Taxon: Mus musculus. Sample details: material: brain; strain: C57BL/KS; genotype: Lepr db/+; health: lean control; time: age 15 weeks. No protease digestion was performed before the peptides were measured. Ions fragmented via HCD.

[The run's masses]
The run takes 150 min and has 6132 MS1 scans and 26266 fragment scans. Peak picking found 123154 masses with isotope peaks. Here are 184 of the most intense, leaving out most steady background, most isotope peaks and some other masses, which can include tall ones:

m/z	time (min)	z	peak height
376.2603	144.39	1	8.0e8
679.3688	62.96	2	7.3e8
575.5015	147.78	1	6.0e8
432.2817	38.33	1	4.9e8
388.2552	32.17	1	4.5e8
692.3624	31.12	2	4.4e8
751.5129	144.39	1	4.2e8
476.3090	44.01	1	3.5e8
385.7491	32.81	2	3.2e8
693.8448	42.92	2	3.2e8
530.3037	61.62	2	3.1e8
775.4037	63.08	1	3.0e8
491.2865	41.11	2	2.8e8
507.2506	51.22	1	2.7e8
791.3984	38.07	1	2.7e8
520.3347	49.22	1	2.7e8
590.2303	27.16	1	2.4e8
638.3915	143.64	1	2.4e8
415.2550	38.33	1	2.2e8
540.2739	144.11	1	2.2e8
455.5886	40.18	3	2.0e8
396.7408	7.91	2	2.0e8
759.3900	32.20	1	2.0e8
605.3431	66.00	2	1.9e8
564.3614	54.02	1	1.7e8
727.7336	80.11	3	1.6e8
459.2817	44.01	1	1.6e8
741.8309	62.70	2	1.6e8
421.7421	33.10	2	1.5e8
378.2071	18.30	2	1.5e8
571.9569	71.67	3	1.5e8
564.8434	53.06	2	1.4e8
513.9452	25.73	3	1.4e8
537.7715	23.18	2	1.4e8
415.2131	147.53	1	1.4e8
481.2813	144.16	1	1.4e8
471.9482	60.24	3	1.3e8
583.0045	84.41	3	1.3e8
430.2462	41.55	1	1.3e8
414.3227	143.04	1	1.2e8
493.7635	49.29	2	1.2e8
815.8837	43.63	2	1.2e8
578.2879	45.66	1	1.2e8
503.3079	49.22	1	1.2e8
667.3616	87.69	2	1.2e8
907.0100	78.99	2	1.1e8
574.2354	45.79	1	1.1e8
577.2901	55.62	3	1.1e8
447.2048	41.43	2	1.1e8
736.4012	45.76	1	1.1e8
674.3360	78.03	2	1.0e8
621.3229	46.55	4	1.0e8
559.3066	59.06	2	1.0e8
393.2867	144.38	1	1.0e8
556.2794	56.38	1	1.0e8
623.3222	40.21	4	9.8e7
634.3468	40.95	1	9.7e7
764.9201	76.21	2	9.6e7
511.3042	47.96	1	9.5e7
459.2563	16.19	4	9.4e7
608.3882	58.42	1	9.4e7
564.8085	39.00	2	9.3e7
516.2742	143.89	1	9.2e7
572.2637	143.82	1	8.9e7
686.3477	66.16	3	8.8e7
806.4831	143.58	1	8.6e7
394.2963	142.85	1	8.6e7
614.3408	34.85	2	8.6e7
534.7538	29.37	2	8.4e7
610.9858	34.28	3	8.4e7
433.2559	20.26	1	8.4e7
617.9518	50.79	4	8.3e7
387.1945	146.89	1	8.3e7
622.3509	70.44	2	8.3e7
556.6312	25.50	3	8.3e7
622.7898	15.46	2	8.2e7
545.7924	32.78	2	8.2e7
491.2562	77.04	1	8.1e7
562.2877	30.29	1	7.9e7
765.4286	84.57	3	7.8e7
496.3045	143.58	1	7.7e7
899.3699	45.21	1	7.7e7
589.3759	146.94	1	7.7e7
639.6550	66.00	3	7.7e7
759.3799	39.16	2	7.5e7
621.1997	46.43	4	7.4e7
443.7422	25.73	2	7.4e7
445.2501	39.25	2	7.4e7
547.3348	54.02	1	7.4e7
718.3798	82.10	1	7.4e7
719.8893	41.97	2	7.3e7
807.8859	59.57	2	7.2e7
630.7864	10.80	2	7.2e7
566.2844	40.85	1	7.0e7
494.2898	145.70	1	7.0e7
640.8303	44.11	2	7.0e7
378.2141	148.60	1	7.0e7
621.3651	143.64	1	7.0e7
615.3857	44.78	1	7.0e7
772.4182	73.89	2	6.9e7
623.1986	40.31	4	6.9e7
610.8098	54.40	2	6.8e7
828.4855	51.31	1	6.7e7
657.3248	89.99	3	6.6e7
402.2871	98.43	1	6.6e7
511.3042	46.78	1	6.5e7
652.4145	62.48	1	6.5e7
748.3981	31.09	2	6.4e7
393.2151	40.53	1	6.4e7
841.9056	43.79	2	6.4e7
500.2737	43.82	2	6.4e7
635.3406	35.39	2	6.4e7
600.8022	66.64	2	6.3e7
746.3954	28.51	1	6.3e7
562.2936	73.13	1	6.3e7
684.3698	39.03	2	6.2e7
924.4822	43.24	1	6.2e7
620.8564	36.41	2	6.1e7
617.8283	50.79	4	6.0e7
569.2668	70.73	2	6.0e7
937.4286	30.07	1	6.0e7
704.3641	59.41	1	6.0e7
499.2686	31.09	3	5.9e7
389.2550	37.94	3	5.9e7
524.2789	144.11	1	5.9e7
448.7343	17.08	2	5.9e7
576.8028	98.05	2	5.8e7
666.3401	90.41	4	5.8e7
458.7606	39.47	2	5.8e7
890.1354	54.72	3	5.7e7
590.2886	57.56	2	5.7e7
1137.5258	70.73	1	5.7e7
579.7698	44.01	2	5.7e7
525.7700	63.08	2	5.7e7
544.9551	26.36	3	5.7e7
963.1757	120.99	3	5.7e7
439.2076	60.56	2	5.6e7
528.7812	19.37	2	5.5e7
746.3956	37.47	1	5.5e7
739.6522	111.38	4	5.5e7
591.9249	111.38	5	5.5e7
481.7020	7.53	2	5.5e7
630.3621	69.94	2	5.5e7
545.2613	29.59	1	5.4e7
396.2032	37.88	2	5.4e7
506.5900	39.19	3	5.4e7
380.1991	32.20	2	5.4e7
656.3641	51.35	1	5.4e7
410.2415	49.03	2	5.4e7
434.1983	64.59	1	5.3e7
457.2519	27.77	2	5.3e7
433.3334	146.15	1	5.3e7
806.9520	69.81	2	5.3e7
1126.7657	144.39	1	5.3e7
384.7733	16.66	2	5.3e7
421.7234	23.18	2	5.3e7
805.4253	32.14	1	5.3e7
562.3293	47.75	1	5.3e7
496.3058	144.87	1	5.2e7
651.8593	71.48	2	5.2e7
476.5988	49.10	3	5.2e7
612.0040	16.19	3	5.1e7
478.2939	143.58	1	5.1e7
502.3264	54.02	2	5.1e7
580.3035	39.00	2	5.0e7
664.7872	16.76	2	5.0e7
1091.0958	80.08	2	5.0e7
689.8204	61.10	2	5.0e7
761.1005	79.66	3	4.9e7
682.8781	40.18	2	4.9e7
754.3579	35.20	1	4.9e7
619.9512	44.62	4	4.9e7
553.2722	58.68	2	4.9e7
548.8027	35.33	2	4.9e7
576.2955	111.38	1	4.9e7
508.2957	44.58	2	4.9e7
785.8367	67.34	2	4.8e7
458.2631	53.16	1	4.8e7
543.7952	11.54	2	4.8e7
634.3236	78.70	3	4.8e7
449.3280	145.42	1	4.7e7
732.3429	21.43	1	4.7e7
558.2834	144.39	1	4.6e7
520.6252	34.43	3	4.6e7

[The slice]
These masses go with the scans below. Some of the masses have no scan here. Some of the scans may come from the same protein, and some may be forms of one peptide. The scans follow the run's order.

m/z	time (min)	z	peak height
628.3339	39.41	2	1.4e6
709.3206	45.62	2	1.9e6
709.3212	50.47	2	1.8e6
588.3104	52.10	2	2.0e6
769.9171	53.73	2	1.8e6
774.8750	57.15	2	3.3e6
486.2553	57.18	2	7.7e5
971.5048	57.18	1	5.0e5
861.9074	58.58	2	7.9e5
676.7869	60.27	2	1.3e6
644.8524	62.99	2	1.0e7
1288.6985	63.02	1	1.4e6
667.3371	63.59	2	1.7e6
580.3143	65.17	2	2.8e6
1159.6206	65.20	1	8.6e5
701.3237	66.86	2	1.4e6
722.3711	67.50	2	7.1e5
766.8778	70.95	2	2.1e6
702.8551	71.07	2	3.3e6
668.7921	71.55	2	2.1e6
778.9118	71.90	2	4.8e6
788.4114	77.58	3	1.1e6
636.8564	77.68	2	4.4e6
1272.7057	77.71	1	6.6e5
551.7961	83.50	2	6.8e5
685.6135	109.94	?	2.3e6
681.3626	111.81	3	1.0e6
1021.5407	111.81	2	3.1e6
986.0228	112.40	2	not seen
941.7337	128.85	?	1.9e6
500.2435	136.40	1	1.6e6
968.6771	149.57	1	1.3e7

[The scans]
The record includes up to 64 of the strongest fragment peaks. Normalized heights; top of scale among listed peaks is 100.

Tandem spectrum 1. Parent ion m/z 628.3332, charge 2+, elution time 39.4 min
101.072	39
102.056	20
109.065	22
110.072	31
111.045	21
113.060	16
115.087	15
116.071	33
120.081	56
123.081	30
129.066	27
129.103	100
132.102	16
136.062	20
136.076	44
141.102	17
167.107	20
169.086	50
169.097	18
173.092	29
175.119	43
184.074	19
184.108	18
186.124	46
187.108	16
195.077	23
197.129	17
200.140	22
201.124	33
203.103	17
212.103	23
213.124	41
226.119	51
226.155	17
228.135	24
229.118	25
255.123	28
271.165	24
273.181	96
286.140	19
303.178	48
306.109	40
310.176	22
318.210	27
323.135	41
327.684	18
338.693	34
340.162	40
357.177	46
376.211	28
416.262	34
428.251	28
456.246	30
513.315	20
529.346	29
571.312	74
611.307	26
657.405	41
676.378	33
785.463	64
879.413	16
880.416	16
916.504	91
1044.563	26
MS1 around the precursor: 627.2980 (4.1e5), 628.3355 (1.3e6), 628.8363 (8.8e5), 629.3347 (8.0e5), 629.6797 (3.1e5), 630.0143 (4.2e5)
Proposed sequence: NPQMQQLIQR, secure, 99%
Source protein: Ubiquilin-2 (Ubqln2, Q9QZM0) (or a close relative)
Ions assigned:
175.119: y1 +R
303.178: y2 +Q
416.262: y3 +I
529.346: y4 +L
657.405: y5 +Q
785.463: y6 +Q
916.504: y7 +M
1044.563: y8 +Q
571.312: y9^2 +P
212.103: b2 +NP
340.162: b3 +Q
195.077: b2-NH3
323.135: b3-NH3
184.108: a2
101.072: imm. Q

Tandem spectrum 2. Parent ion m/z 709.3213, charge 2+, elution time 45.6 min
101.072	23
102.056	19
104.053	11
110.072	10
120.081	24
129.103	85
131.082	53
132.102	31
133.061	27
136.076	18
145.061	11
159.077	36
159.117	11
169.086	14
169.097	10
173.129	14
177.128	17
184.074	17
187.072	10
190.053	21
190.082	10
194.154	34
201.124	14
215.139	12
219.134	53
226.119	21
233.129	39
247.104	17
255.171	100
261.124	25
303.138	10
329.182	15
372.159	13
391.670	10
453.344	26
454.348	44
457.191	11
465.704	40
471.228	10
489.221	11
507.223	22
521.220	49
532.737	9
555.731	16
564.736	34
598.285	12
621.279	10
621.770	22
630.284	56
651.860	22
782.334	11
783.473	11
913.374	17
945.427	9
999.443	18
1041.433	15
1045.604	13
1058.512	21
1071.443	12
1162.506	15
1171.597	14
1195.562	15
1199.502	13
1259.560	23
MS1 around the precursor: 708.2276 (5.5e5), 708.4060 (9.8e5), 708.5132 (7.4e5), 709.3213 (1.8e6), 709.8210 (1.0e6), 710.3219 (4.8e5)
Proposed sequence: SAPYMRSM(+15.99)MQSL, uncertain, 50%; alternatively SAPYMRSMM(+15.99)QSL, outside chance, 25%; alternatively SAPYM(+15.99)RSMMQSL, outside chance, 25%
Source protein: Ubiquilin-2 (Ubqln2, Q9QZM0)
Ions assigned (first sequence):
132.102: y1 +L
219.134: y2 +S
999.443: y8
1162.506: y9 +Y
1259.560: y10 +P
630.284: y10^2
159.077: b2 +SA
1071.443: b9
1199.502: b10 +Q
201.124: y2-H2O
329.182: y3-H2O
1195.562: y10-CH4SO
598.285: y10-CH4SO^2
621.279: y10-H2O^2
621.770: y10-NH3^2
131.082: a2
782.334: internal PYMRSM(+15.99)
101.072: imm. Q
104.053: imm. M
136.076: imm. Y

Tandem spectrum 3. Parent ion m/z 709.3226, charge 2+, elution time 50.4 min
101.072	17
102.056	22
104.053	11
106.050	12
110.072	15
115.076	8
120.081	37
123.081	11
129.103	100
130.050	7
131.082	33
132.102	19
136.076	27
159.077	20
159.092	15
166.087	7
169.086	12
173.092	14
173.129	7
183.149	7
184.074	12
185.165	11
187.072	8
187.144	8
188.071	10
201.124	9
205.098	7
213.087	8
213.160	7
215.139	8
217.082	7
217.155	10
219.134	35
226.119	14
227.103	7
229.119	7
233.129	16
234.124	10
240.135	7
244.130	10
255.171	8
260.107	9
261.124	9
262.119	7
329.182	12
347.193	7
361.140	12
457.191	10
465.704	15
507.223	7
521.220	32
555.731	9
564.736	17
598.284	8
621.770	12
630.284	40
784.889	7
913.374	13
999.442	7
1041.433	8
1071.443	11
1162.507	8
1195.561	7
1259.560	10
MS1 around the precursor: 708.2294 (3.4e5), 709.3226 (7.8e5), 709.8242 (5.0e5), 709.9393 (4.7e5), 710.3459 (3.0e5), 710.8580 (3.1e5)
Proposed sequence: SAPYMRSM(+15.99)MQSL, uncertain, 45%; alternatively SAPYM(+15.99)RSMMQSL, outside chance, 25%; alternatively SAPYMRSMM(+15.99)QSL, outside chance, 25%
Source protein: Ubiquilin-2 (Ubqln2, Q9QZM0)
Ions assigned (first sequence):
132.102: y1 +L
219.134: y2 +S
347.193: y3 +Q
999.442: y8
1162.507: y9 +Y
1259.560: y10 +P
630.284: y10^2
159.077: b2 +SA
1071.443: b9
201.124: y2-H2O
329.182: y3-H2O
1195.561: y10-CH4SO
598.284: y10-CH4SO^2
621.770: y10-NH3^2
131.082: a2
101.072: imm. Q
104.053: imm. M
136.076: imm. Y

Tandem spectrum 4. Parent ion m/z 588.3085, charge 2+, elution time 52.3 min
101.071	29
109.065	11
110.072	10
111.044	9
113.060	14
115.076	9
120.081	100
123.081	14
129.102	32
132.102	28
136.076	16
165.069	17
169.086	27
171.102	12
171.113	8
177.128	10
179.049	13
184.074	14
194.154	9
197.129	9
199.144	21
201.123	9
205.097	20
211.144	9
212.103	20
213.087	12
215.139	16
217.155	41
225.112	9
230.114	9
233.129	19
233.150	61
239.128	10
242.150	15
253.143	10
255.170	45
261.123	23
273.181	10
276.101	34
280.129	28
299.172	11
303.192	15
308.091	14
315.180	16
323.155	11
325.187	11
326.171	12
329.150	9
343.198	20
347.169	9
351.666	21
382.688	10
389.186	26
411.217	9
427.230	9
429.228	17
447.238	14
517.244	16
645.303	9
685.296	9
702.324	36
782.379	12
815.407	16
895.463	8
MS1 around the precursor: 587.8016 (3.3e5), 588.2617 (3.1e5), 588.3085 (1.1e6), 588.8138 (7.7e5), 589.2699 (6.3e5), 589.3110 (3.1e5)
Proposed sequence: M(+15.99)QIQQGLQTL, secure, 99%
Source protein: Ubiquilin-2 (Ubqln2, Q9QZM0)
Ions assigned:
132.102: y1 +L
233.150: y2 +T
276.101: b2 +M(+15.99)Q
389.186: b3 +I
517.244: b4 +Q
645.303: b5 +Q
702.324: b6 +G
815.407: b7 +L
215.139: y2-H2O
343.198: y3-H2O
212.103: b2-CH4SO
325.187: b3-CH4SO
685.296: b6-NH3
299.172: internal QGL
427.230: internal IQQG
101.071: imm. Q

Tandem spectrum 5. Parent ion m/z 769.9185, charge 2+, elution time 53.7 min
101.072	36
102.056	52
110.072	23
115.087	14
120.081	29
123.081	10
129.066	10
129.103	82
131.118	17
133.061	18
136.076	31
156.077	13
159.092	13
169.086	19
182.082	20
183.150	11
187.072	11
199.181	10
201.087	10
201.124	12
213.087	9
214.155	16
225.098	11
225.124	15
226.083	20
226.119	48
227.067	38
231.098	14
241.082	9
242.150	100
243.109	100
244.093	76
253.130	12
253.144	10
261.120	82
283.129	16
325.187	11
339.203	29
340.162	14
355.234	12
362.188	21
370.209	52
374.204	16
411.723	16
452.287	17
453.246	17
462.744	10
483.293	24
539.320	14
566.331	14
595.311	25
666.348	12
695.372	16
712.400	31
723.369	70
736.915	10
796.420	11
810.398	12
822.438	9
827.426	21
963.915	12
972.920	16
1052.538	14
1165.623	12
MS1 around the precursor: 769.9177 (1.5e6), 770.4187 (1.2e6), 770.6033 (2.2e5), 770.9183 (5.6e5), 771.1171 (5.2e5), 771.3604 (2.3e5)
Proposed sequence: LQQITENPQLIQN, secure, 99%
Source protein: Ubiquilin-2 (Ubqln2, Q9QZM0)
Ions assigned:
133.061: y1 +N
261.120: y2 +Q
374.204: y3 +I
712.400: y6 +PQL
242.150: b2 +LQ
370.209: b3 +Q
483.293: b4 +I
827.426: b7 +TEN
1052.538: b9 +PQ
1165.623: b10 +L
243.109: y2-H2O
244.093: y2-NH3
225.124: b2-NH3
566.331: b5-H2O
695.372: b6-H2O
810.398: b7-NH3
214.155: a2
339.203: internal PQL
340.162: internal NPQ
355.234: internal QLI
452.287: internal PQLI
453.246: internal NPQL
101.072: imm. Q
102.056: imm. E

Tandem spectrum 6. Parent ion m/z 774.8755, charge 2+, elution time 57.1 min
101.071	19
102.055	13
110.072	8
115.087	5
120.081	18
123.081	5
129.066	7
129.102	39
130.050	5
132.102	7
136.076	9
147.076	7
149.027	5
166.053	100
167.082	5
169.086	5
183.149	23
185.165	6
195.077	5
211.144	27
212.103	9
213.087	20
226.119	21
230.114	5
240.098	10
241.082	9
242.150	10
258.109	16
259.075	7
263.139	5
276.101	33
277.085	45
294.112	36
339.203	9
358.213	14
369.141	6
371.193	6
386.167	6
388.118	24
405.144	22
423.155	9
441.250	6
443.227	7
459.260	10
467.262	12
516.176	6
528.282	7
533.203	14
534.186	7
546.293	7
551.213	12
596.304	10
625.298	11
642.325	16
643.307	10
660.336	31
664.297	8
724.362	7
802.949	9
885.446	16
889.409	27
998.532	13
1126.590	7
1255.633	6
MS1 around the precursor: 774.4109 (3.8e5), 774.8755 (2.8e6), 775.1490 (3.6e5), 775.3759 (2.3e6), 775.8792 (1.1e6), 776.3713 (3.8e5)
Proposed sequence: PLFTSNPQLQEQM(+15.99), secure, 99%
Source protein: Ubiquilin-2 (Ubqln2, Q9QZM0)
Ions assigned:
166.053: y1 +M(+15.99)
294.112: y2 +Q
423.155: y3 +E
551.213: y4 +Q
664.297: y5 +L
889.409: y7 +PQ
211.144: b2 +PL
358.213: b3 +F
459.260: b4 +T
546.293: b5 +S
660.336: b6 +N
885.446: b8 +PQ
998.532: b9 +L
1126.590: b10 +Q
1255.633: b11 +E
230.114: y2-CH4SO
276.101: y2-H2O
277.085: y2-NH3
405.144: y3-H2O
533.203: y4-H2O
534.186: y4-NH3
441.250: b4-H2O
528.282: b5-H2O
642.325: b6-H2O
643.307: b6-NH3
183.149: a2
212.103: internal NP
226.119: internal PQ
240.098: internal QE-H2O
242.150: internal QL
258.109: internal QE
339.203: internal PQL
371.193: internal LQE
386.167: internal QEQ
467.262: internal PQLQ
596.304: internal PQLQE
724.362: internal PQLQEQ
101.071: imm. Q
102.055: imm. E
120.081: imm. F

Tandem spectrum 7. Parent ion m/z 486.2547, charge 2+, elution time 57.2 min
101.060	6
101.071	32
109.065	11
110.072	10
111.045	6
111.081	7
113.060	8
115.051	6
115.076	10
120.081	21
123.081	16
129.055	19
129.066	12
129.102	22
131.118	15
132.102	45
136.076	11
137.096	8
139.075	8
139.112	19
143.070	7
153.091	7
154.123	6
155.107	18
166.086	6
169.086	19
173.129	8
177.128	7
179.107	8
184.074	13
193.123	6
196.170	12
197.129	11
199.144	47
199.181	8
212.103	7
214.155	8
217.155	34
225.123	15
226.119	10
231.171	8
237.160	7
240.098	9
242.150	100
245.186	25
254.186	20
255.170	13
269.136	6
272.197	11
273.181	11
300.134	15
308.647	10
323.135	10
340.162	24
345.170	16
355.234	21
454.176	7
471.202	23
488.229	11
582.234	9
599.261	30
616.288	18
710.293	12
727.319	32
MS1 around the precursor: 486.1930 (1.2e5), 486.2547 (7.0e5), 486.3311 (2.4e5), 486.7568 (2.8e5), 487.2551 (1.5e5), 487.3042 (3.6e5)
Against scan 1, the neutral mass is about 284.16 Da lighter. The peaks in common include that scan's b2 and b3. Moved by the same mass: that scan's y3 to 132.102 (y1 here), y4 to 245.186 (y2 here).
Proposed sequence: NPQMQQLI, probable, 95%
Source protein: Ubiquilin-2 (Ubqln2, Q9QZM0) (or a close relative)
Ions assigned:
132.102: y1 +I
245.186: y2 +L
212.103: b2 +NP
340.162: b3 +Q
471.202: b4 +M
599.261: b5 +Q
727.319: b6 +Q
355.234: y3-H2O
323.135: b3-NH3
454.176: b4-NH3
582.234: b5-NH3
710.293: b6-NH3
101.071: imm. Q

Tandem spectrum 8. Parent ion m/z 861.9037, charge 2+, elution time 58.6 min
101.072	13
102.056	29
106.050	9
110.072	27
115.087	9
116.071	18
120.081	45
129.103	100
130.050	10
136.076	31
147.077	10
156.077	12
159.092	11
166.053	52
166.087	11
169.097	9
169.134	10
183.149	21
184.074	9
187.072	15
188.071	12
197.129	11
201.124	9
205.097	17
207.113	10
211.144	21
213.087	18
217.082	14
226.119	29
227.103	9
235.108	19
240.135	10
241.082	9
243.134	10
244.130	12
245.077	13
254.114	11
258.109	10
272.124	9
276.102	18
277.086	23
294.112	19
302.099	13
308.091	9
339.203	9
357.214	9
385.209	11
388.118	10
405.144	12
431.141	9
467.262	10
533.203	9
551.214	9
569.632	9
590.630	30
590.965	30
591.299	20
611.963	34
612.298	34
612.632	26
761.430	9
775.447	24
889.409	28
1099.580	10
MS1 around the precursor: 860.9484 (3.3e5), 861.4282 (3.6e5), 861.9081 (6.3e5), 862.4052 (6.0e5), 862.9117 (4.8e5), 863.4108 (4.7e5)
Compared with scan 6, the neutral mass is about 174.06 Da heavier. The peaks in common include scan 6's y1, y2, y4 and y7. Shifted by that mass: that scan's b2 to 385.209 (b4 here).
Proposed sequence: SSPLFTSNPQLQEQM(+15.99), probable, 90%
Source protein: Ubiquilin-2 (Ubqln2, Q9QZM0)
Ions assigned:
166.053: y1 +M(+15.99)
294.112: y2 +Q
551.214: y4 +QE
889.409: y7 +PQL
272.124: b3 +SSP
385.209: b4 +L
276.102: y2-H2O
277.086: y2-NH3
405.144: y3-H2O
533.203: y4-H2O
254.114: b3-H2O
147.077: a2
244.130: a3
357.214: a4
339.203: internal PQL
467.262: internal PQLQ
101.072: imm. Q
102.056: imm. E
120.081: imm. F

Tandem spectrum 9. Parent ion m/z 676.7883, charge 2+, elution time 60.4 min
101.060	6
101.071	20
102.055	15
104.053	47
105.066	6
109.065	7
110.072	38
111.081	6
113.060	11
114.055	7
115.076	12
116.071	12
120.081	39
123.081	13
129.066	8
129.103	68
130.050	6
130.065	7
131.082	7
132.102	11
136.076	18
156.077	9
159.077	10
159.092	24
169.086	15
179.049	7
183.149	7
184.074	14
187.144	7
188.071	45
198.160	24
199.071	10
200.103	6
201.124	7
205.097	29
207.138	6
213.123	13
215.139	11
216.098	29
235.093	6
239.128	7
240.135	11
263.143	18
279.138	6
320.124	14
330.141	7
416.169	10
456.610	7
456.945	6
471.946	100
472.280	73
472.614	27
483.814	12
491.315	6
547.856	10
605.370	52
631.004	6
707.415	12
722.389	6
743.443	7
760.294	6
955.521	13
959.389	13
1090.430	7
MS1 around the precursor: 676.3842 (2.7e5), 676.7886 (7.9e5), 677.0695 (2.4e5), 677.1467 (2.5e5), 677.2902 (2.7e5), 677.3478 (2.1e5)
Proposed sequence: SQNPDM(+15.99)AAQMML, probable, 90%
Source protein: Ubiquilin-2 (Ubqln2, Q9QZM0)
Ions assigned:
132.102: y1 +L
263.143: y2 +M
216.098: b2 +SQ
330.141: b3 +N
760.294: b7
959.389: b9 +AQ
1090.430: b10 +M
199.071: b2-NH3
101.071: imm. Q
104.053: imm. M

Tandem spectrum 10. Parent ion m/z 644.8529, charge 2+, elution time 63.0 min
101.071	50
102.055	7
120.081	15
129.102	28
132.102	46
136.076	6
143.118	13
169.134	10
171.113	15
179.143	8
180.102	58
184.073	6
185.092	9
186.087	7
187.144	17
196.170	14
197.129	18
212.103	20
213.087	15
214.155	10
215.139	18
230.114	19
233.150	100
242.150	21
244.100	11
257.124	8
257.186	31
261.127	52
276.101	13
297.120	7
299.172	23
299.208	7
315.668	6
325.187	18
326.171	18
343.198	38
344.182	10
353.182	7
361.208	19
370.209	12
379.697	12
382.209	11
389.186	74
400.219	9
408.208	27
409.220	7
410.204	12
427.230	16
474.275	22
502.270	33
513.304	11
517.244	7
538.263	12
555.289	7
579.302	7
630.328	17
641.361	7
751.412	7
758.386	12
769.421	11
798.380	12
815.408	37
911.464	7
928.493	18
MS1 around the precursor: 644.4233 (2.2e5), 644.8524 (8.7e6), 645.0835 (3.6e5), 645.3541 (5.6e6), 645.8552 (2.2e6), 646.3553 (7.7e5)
Against scan 4, the neutral mass is about 113.09 Da heavier. Recurring here: that scan's y1 and y2. Moved by the same mass: that scan's b2 to 389.186 (b3 here), b3 to 502.270 (b4 here), b4 to 630.328 (b5 here), b5 to 758.386 (b6 here), b6 to 815.408 (b7 here).
Proposed sequence: LM(+15.99)QIQQGLQTL, secure, 99%
Source protein: Ubiquilin-2 (Ubqln2, Q9QZM0)
Ions assigned:
132.102: y1 +L
233.150: y2 +T
361.208: y3 +Q
261.127: b2 +LM(+15.99)
389.186: b3 +Q
502.270: b4 +I
630.328: b5 +Q
758.386: b6 +Q
815.408: b7 +G
928.493: b8 +L
215.139: y2-H2O
343.198: y3-H2O
344.182: y3-NH3
513.304: y5-H2O
641.361: y6-H2O
769.421: y7-H2O
197.129: b2-CH4SO
325.187: b3-CH4SO
751.412: b7-CH4SO
798.380: b7-NH3
911.464: b8-NH3
474.275: a4
143.118: internal GL-CO
171.113: internal GL
186.087: internal QG
212.103: internal QT-H2O
214.155: internal QI-CO
230.114: internal QT
242.150: internal QI
257.124: internal QQ
276.101: internal M(+15.99)Q
299.172: internal QGL
370.209: internal QIQ
400.219: internal GLQT
427.230: internal IQQG
517.244: internal M(+15.99)QIQ
101.071: imm. Q

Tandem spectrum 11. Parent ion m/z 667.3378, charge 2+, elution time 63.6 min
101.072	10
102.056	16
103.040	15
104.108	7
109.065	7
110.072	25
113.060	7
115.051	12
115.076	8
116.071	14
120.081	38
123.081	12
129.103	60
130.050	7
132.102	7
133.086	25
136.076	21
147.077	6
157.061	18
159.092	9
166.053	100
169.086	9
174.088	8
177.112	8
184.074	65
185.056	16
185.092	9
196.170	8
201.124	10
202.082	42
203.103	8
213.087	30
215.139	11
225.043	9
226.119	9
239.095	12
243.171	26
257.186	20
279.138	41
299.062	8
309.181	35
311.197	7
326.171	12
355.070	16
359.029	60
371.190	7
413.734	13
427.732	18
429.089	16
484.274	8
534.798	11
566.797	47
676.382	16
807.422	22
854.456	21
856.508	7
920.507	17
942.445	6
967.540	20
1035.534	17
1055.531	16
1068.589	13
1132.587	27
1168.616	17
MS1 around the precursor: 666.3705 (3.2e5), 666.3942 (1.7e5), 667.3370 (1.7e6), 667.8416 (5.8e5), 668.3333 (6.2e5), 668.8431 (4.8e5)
Proposed sequence: SNPDLMRQLIM(+15.99), secure, 99%
Source protein: Ubiquilin-2 (Ubqln2, Q9QZM0) (or a close relative)
Ions assigned:
166.053: y1 +M(+15.99)
279.138: y2 +I
676.382: y5 +RQL
807.422: y6 +M
920.507: y7 +L
1035.534: y8 +D
1132.587: y9 +P
566.797: y9^2
202.082: b2 +SN
942.445: b8
1055.531: b9 +L
1168.616: b10 +I
102.056: y1-CH4SO
215.139: y2-CH4SO
856.508: y7-CH4SO
1068.589: y9-CH4SO
534.798: y9-CH4SO^2
184.074: b2-H2O
185.056: b2-NH3
174.088: a2
326.171: internal PDL
101.072: imm. Q

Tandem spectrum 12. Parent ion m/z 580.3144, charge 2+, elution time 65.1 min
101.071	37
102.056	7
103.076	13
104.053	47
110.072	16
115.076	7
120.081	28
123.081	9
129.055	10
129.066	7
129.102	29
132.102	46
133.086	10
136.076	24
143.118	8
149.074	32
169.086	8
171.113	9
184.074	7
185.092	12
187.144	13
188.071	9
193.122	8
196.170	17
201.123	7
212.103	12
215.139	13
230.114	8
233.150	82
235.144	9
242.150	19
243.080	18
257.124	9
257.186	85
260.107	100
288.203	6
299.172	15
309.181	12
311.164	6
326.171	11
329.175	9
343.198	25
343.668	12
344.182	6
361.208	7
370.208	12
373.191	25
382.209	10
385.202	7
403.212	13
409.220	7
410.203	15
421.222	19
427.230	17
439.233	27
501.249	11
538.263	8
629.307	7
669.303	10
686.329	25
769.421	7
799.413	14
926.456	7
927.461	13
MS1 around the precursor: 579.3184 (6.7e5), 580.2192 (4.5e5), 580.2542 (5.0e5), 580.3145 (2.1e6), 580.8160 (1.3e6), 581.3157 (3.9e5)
Relative to scan 4, this peptide measures about 15.99 Da lighter. Shared peaks include scan 4's y1 and y2. Shifted by that mass: scan 4's b2 to 260.107, b3 to 373.191, b4 to 501.249, b5 to 629.307, b6 to 686.329.
Proposed sequence: MQIQQGLQTL, secure, 99%
Source protein: Ubiquilin-2 (Ubqln2, Q9QZM0)
Ions assigned:
132.102: y1 +L
233.150: y2 +T
361.208: y3 +Q
260.107: b2 +MQ
373.191: b3 +I
501.249: b4 +Q
629.307: b5 +Q
686.329: b6 +G
799.413: b7 +L
215.139: y2-H2O
343.198: y3-H2O
344.182: y3-NH3
769.421: y7-H2O
243.080: b2-NH3
669.303: b6-NH3
143.118: internal GL-CO
171.113: internal GL
212.103: internal QT-H2O
230.114: internal QT
242.150: internal QI
257.124: internal QQ
299.172: internal QGL
370.208: internal QIQ
427.230: internal IQQG
101.071: imm. Q
104.053: imm. M

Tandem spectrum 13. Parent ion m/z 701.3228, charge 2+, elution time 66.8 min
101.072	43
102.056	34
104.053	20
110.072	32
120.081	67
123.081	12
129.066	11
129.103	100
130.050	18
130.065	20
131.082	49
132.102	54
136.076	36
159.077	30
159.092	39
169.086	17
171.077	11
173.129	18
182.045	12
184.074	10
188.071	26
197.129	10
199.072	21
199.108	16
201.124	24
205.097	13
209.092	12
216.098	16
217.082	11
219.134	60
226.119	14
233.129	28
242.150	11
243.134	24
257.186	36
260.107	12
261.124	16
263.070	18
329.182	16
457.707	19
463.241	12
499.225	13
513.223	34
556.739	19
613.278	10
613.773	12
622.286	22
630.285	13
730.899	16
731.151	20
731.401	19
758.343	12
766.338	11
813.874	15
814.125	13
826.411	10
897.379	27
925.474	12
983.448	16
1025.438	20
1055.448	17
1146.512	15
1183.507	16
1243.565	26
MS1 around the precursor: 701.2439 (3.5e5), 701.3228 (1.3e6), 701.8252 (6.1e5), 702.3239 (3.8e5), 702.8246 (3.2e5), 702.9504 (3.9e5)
Proposed sequence: SAPYMRSMMQSL, secure, 99%
Source protein: Ubiquilin-2 (Ubqln2, Q9QZM0)
Ions assigned:
132.102: y1 +L
219.134: y2 +S
983.448: y8
1146.512: y9 +Y
1243.565: y10 +P
622.286: y10^2
159.077: b2 +SA
1055.448: b9
1183.507: b10 +Q
201.124: y2-H2O
329.182: y3-H2O
613.278: y10-H2O^2
613.773: y10-NH3^2
131.082: a2
766.338: internal PYMRSM
101.072: imm. Q
104.053: imm. M
136.076: imm. Y

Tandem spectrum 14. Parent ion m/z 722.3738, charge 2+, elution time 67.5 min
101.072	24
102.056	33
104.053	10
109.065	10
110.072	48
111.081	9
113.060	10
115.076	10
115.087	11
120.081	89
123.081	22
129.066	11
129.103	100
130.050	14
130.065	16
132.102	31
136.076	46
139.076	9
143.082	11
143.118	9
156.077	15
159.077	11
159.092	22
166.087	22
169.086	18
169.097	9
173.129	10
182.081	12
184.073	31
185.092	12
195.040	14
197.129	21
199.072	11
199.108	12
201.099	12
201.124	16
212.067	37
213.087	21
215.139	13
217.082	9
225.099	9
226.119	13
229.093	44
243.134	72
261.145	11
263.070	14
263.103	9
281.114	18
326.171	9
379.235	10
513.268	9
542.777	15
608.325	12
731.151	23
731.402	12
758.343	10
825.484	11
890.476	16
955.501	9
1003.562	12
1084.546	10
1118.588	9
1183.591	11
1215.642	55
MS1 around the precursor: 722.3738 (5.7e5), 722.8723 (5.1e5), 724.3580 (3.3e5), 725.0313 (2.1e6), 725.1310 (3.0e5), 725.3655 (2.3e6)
Proposed sequence: NNPDIMRQTLEL, uncertain, 50%; alternatively NNPDIMRQTLEI, uncertain, 50%
Source protein: Ubiquilin-2 (Ubqln2, Q9QZM0) (or a close relative)
Ions assigned (first sequence):
132.102: y1 +L
261.145: y2 +E
890.476: y7
1003.562: y8 +I
1118.588: y9 +D
1215.642: y10 +P
608.325: y10^2
229.093: b2 +NN
1183.591: b10
243.134: y2-H2O
212.067: b2-NH3
201.099: a2
326.171: internal PDI
101.072: imm. Q
102.056: imm. E
104.053: imm. M

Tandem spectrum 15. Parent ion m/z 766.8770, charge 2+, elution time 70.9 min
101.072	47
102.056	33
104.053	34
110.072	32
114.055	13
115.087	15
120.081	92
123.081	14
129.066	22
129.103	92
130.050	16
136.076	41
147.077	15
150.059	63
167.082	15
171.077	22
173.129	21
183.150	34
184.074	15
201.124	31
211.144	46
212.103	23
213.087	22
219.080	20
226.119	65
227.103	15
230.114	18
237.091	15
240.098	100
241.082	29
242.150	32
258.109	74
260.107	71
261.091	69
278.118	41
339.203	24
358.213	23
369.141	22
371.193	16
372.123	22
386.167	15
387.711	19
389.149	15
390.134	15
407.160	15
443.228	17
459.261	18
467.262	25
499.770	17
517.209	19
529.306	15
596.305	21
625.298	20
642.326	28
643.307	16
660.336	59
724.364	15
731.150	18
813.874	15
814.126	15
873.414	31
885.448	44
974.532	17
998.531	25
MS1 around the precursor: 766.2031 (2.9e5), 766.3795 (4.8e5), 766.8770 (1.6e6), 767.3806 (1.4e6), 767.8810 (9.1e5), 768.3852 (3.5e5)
Compared with scan 6, this peptide measures about 16.00 Da lighter. The peaks in common include that scan's b2, b3, b4, b6, b8 and b9. Moved by the same mass: that scan's y1 to 150.059, y2 to 278.118, y3 to 407.160, y7 to 873.414.
Proposed sequence: PLFTSNPQLQEQM, secure, 99%
Source protein: Ubiquilin-2 (Ubqln2, Q9QZM0)
Ions assigned:
150.059: y1 +M
278.118: y2 +Q
407.160: y3 +E
873.414: y7
211.144: b2 +PL
358.213: b3 +F
459.261: b4 +T
660.336: b6 +SN
885.448: b8 +PQ
998.531: b9 +L
260.107: y2-H2O
261.091: y2-NH3
389.149: y3-H2O
390.134: y3-NH3
517.209: y4-H2O
642.326: b6-H2O
643.307: b6-NH3
183.150: a2
339.203: internal PQL
371.193: internal LQE
386.167: internal QEQ
467.262: internal PQLQ
596.305: internal PQLQE
724.364: internal PQLQEQ
101.072: imm. Q
102.056: imm. E
104.053: imm. M
120.081: imm. F

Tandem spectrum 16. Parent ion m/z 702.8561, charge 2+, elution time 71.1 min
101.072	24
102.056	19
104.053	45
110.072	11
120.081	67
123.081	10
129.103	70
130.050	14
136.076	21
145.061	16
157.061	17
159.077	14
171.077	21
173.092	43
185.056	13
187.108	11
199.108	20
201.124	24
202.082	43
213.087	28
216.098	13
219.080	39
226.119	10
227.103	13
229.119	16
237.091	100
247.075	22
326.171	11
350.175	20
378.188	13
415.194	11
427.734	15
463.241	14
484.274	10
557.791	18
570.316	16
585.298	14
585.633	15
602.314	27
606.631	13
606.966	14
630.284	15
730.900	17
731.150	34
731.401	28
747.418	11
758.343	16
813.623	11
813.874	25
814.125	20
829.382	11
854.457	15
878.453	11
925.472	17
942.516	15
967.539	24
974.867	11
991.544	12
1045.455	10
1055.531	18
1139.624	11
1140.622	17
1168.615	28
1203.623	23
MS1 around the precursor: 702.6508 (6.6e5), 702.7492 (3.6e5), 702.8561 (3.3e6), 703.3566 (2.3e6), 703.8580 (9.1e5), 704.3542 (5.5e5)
Relative to scan 11, the neutral mass is about 71.04 Da heavier. The peaks in common include that scan's b2, b9 and b10. Moved by the same mass: that scan's y1 to 237.091 (y2 here), y2 to 350.175 (y3 here), y5 to 747.418 (y6 here), y6 to 878.453 (y7 here), y7 to 991.544 (y8 here).
Proposed sequence: SNPDLMRQLIM(+15.99)A, secure, 99%
Source protein: Ubiquilin-2 (Ubqln2, Q9QZM0) (or a close relative)
Ions assigned:
237.091: y2 +M(+15.99)A
350.175: y3 +I
747.418: y6 +RQL
878.453: y7 +M
991.544: y8 +L
1203.623: y10 +PD
602.314: y10^2
202.082: b2 +SN
1055.531: b9
1168.615: b10 +I
173.092: y2-CH4SO
219.080: y2-H2O
1139.624: y10-CH4SO
570.316: y10-CH4SO^2
185.056: b2-NH3
1140.622: a10
326.171: internal PDL
101.072: imm. Q
104.053: imm. M

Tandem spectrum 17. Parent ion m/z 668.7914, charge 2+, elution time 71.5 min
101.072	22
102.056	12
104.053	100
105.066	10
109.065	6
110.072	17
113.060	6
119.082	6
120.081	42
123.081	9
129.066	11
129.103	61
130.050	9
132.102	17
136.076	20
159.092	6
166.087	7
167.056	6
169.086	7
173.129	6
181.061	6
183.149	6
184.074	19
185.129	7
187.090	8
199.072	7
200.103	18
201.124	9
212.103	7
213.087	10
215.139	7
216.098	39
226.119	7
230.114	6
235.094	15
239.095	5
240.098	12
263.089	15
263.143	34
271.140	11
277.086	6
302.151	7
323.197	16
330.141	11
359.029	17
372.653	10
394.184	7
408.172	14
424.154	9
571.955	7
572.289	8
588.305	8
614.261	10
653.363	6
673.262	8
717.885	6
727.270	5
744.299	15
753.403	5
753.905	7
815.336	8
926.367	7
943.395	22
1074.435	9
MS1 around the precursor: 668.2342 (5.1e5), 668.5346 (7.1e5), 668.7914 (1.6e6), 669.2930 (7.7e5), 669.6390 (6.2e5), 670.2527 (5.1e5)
Compared with scan 9, this peptide measures about 15.99 Da lighter. Shared peaks include scan 9's b2, b3, y1 and y2. Moved by the same mass: scan 9's b7 to 744.299, b9 to 943.395, b10 to 1074.435.
Proposed sequence: SQNPDMAAQMML, secure, 99%
Source protein: Ubiquilin-2 (Ubqln2, Q9QZM0)
Ions assigned:
132.102: y1 +L
263.143: y2 +M
394.184: y3 +M
216.098: b2 +SQ
330.141: b3 +N
673.262: b6 +PDM
744.299: b7 +A
815.336: b8 +A
943.395: b9 +Q
1074.435: b10 +M
199.072: b2-NH3
727.270: b7-NH3
926.367: b9-NH3
271.140: internal AAQ
614.261: internal PDMAAQ
101.072: imm. Q
104.053: imm. M

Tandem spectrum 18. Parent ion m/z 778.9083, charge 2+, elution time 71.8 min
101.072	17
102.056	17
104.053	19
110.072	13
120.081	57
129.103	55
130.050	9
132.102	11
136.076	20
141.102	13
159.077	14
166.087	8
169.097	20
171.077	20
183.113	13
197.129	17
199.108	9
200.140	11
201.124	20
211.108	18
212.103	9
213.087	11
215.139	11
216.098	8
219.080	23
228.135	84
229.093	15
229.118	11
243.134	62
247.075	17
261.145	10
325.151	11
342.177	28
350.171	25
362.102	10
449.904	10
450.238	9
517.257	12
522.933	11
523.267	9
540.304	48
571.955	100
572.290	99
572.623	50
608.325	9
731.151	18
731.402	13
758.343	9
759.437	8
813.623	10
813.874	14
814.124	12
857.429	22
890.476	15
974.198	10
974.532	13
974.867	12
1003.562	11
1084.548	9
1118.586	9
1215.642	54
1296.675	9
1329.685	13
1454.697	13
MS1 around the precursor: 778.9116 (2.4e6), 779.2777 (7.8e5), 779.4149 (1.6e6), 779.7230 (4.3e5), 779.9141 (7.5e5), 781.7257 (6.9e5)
Proposed sequence: LNNPDIMRQTLEL, uncertain, 50%; alternatively LNNPDIMRQTLEI, uncertain, 50%
Source protein: Ubiquilin-2 (Ubqln2, Q9QZM0) (or a close relative)
Ions assigned (first sequence):
132.102: y1 +L
261.145: y2 +E
759.437: y6
890.476: y7 +M
1003.562: y8 +I
1118.586: y9 +D
1215.642: y10 +P
608.325: y10^2
1329.685: y11 +N
228.135: b2 +LN
342.177: b3 +N
1296.675: b11
243.134: y2-H2O
211.108: b2-NH3
325.151: b3-NH3
200.140: a2
517.257: internal MRQT
101.072: imm. Q
102.056: imm. E
104.053: imm. M

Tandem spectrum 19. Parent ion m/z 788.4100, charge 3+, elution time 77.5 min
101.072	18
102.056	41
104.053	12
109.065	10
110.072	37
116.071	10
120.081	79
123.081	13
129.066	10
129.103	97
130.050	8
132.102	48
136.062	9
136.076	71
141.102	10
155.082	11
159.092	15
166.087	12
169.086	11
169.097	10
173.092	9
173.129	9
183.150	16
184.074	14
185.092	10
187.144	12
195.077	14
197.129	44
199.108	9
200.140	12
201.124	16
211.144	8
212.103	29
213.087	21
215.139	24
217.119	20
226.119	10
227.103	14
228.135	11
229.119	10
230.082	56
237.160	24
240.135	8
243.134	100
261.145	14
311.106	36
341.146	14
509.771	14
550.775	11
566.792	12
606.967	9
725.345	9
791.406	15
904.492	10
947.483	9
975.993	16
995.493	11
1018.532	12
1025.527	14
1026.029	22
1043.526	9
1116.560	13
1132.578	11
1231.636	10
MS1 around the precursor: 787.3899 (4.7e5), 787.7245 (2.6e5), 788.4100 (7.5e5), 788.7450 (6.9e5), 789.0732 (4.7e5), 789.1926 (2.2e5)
Proposed sequence: NPEISHLLNNPDIM(+15.99)RQTLEI, probable, 90%
Source protein: Ubiquilin-2 (Ubqln2, Q9QZM0)
Ions assigned:
132.102: y1 +I
261.145: y2 +E
1231.636: y10
212.103: b2 +NP
341.146: b3 +E
791.406: b7
904.492: b8 +L
1018.532: b9 +N
509.771: b9^2
1132.578: b10 +N
566.792: b10^2
995.493: b17^2
1116.560: b19^2 +LE
243.134: y2-H2O
195.077: b2-NH3
1043.526: b18-NH3^2
101.072: imm. Q
102.056: imm. E
104.053: imm. M
110.072: imm. H

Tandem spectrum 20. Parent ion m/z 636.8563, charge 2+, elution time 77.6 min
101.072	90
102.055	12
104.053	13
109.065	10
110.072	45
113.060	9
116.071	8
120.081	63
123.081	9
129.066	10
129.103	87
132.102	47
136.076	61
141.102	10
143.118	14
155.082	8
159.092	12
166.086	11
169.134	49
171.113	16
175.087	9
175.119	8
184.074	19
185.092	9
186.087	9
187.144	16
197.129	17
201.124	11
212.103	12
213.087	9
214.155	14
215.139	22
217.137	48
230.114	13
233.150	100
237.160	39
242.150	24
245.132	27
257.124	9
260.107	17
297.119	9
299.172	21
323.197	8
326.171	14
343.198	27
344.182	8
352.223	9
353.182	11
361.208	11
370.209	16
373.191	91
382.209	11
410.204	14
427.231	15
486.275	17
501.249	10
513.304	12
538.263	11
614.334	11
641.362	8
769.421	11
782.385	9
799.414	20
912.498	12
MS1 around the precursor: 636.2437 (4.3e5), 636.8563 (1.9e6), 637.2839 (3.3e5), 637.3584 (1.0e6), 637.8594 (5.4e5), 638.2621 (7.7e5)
Compared with scan 10, the neutral mass is about 15.99 Da lighter. Recurring here: that scan's y1, y2 and y3. Moved by the same mass: scan 10's b2 to 245.132, b3 to 373.191, b4 to 486.275, b5 to 614.334, b7 to 799.414.
Proposed sequence: LMQIQQGLQTL, secure, 99%
Source protein: Ubiquilin-2 (Ubqln2, Q9QZM0)
Ions assigned:
132.102: y1 +L
233.150: y2 +T
361.208: y3 +Q
245.132: b2 +LM
373.191: b3 +Q
486.275: b4 +I
614.334: b5 +Q
799.414: b7 +QG
912.498: b8 +L
215.139: y2-H2O
343.198: y3-H2O
344.182: y3-NH3
513.304: y5-H2O
641.362: y6-H2O
769.421: y7-H2O
782.385: b7-NH3
217.137: a2
299.172: internal QGL
370.209: internal QIQ
427.231: internal IQQG
501.249: internal MQIQ
101.072: imm. Q
104.053: imm. M

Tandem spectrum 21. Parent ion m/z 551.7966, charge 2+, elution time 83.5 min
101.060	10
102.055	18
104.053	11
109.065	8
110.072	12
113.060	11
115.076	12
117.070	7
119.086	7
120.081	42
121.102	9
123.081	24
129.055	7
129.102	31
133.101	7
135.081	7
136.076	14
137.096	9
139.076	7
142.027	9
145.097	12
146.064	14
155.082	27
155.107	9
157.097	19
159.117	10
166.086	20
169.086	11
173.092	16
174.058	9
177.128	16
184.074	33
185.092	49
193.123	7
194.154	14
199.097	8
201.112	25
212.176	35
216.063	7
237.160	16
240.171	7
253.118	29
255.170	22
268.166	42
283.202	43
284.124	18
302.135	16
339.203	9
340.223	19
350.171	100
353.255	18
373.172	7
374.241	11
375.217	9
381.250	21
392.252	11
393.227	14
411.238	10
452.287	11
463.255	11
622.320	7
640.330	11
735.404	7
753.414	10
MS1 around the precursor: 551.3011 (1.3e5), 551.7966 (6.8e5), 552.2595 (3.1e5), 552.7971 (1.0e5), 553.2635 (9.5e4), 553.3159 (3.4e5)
Proposed sequence: ATEAPGLIPSF, secure, 99%
Source protein: Ubiquilin-2 (Ubqln2, Q9QZM0)
Ions assigned:
166.086: y1 +F
253.118: y2 +S
350.171: y3 +P
463.255: y4 +I
173.092: b2 +AT
302.135: b3 +E
373.172: b4 +A
640.330: b7 +PGL
753.414: b8 +I
155.082: b2-H2O
284.124: b3-H2O
622.320: b7-H2O
735.404: b8-H2O
145.097: a2
268.166: internal PGL
339.203: internal APGL
381.250: internal PGLI
102.055: imm. E
120.081: imm. F

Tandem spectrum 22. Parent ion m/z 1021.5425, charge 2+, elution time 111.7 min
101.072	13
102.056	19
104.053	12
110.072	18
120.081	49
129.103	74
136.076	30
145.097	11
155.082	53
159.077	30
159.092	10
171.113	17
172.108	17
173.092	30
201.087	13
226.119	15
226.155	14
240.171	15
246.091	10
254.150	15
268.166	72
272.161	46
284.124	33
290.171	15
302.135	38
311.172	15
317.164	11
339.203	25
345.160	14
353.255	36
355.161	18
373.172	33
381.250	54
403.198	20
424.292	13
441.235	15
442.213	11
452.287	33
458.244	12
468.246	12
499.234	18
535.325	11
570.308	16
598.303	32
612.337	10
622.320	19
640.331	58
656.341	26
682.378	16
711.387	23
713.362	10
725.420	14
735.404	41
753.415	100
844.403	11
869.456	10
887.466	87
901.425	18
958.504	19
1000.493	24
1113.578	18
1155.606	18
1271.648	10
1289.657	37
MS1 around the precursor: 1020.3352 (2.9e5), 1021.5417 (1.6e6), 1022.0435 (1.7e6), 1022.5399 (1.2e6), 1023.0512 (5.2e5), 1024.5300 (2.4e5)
Relative to scan 21, the neutral mass is about 939.49 Da heavier. Recurring here: that scan's b2, b3, b4, b7 and b8. Moved by the same mass: that scan's y3 to 1289.657 (y14 here).
Proposed sequence: ATEAPGLIPSFAPGVGMGVLGT, probable, 90%
Source protein: Ubiquilin-2 (Ubqln2, Q9QZM0)
Ions assigned:
290.171: y3 +LGT
887.466: y10
958.504: y11 +A
1289.657: y14 +PSF
173.092: b2 +AT
302.135: b3 +E
373.172: b4 +A
640.331: b7 +PGL
753.415: b8 +I
1155.606: b12
102.056: y1-H2O
159.077: y2-H2O
272.161: y3-H2O
869.456: y10-H2O
1271.648: y14-H2O
155.082: b2-H2O
284.124: b3-H2O
355.161: b4-H2O
622.320: b7-H2O
735.404: b8-H2O
145.097: a2
612.337: a7
725.420: a8
171.113: internal GL
201.087: internal EA
226.119: internal APG
246.091: internal GMG
254.150: internal PGV
268.166: internal PGL
311.172: internal PGVG
339.203: internal APGL
345.160: internal GVGM
381.250: internal PGLI
403.198: internal PSFA
442.213: internal PGVGM
499.234: internal PGVGMG
104.053: imm. M
120.081: imm. F

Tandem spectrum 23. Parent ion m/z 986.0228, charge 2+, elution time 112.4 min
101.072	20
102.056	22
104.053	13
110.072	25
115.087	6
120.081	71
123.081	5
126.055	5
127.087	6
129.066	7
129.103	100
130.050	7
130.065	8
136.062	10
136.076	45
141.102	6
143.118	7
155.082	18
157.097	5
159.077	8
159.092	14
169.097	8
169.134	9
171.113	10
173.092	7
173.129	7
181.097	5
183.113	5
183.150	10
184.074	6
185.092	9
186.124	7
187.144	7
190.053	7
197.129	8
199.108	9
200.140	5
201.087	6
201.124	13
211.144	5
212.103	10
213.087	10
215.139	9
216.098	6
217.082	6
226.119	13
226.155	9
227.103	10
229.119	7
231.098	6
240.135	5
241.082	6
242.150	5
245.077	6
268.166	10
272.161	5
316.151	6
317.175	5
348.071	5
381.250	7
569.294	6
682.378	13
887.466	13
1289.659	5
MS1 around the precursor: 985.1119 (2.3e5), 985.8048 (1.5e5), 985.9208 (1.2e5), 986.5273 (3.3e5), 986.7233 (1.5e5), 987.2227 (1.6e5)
Relative to scan 22, this peptide measures about 71.04 Da lighter. Shared peaks include that scan's y10 and y14. Shifted by that mass: scan 22's b3 to 231.098 (b2 here), b7 to 569.294 (b6 here), b8 to 682.378 (b7 here).
Proposed sequence: TEAPGLIPSFAPGVGMGVLGT, uncertain, 60%
Source protein: Ubiquilin-2 (Ubqln2, Q9QZM0), if the peptide is right
Ions assigned:
887.466: y10
1289.659: y14
231.098: b2 +TE
569.294: b6
682.378: b7 +I
102.056: y1-H2O
159.077: y2-H2O
272.161: y3-H2O
213.087: b2-H2O
226.119: internal APG
268.166: internal PGL
381.250: internal PGLI
104.053: imm. M
120.081: imm. F

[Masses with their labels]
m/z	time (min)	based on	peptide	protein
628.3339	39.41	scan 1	NPQMQQLIQR	Ubqln2 (or a close relative)
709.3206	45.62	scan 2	SAPYMRSM(+15.99)MQSL (site uncertain)	Ubqln2
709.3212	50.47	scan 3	SAPYMRSM(+15.99)MQSL (site uncertain)	Ubqln2
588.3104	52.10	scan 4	M(+15.99)QIQQGLQTL	Ubqln2
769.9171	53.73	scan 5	LQQITENPQLIQN	Ubqln2
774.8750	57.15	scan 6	PLFTSNPQLQEQM(+15.99)	Ubqln2
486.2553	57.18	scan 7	NPQMQQLI	Ubqln2 (or a close relative)
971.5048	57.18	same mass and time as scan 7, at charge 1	NPQMQQLI	Ubqln2 (or a close relative)
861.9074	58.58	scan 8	SSPLFTSNPQLQEQM(+15.99)	Ubqln2
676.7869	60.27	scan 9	SQNPDM(+15.99)AAQMML	Ubqln2
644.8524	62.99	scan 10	LM(+15.99)QIQQGLQTL	Ubqln2
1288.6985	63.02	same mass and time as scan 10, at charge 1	LM(+15.99)QIQQGLQTL	Ubqln2
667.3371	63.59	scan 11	SNPDLMRQLIM(+15.99)	Ubqln2 (or a close relative)
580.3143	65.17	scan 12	MQIQQGLQTL	Ubqln2
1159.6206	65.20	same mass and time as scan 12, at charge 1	MQIQQGLQTL	Ubqln2
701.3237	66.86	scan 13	SAPYMRSMMQSL	Ubqln2
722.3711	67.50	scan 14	NNPDIMRQTLEL (I or L uncertain)	Ubqln2 (or a close relative)
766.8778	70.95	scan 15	PLFTSNPQLQEQM	Ubqln2
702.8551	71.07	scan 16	SNPDLMRQLIM(+15.99)A	Ubqln2 (or a close relative)
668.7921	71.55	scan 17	SQNPDMAAQMML	Ubqln2
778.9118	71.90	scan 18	LNNPDIMRQTLEL (I or L uncertain)	Ubqln2 (or a close relative)
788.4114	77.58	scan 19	NPEISHLLNNPDIM(+15.99)RQTLEI	Ubqln2
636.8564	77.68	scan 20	LMQIQQGLQTL	Ubqln2
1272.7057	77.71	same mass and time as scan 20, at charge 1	LMQIQQGLQTL	Ubqln2
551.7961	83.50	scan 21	ATEAPGLIPSF	Ubqln2
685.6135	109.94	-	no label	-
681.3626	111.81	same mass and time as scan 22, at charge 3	ATEAPGLIPSFAPGVGMGVLGT	Ubqln2
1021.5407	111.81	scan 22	ATEAPGLIPSFAPGVGMGVLGT	Ubqln2
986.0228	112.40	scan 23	TEAPGLIPSFAPGVGMGVLGT (uncertain)	Ubqln2, if the peptide is right
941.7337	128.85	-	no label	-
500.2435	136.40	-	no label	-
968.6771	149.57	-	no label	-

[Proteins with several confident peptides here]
- Scans 1, 2, 3, 4, 5, 6, 7, 8, 9, 10, 11, 12, 13, 14, 15, 16, 17, 18, 19, 20, 21 and 22: 16 peptides of Ubiquilin-2 (Ubqln2, Q9QZM0). These scans cover residues 207-248, 387-399, 402-440 and 469-501 of its 638 residues. 6 of the peptides could also come from a close relative. Scan 23 may belong here too.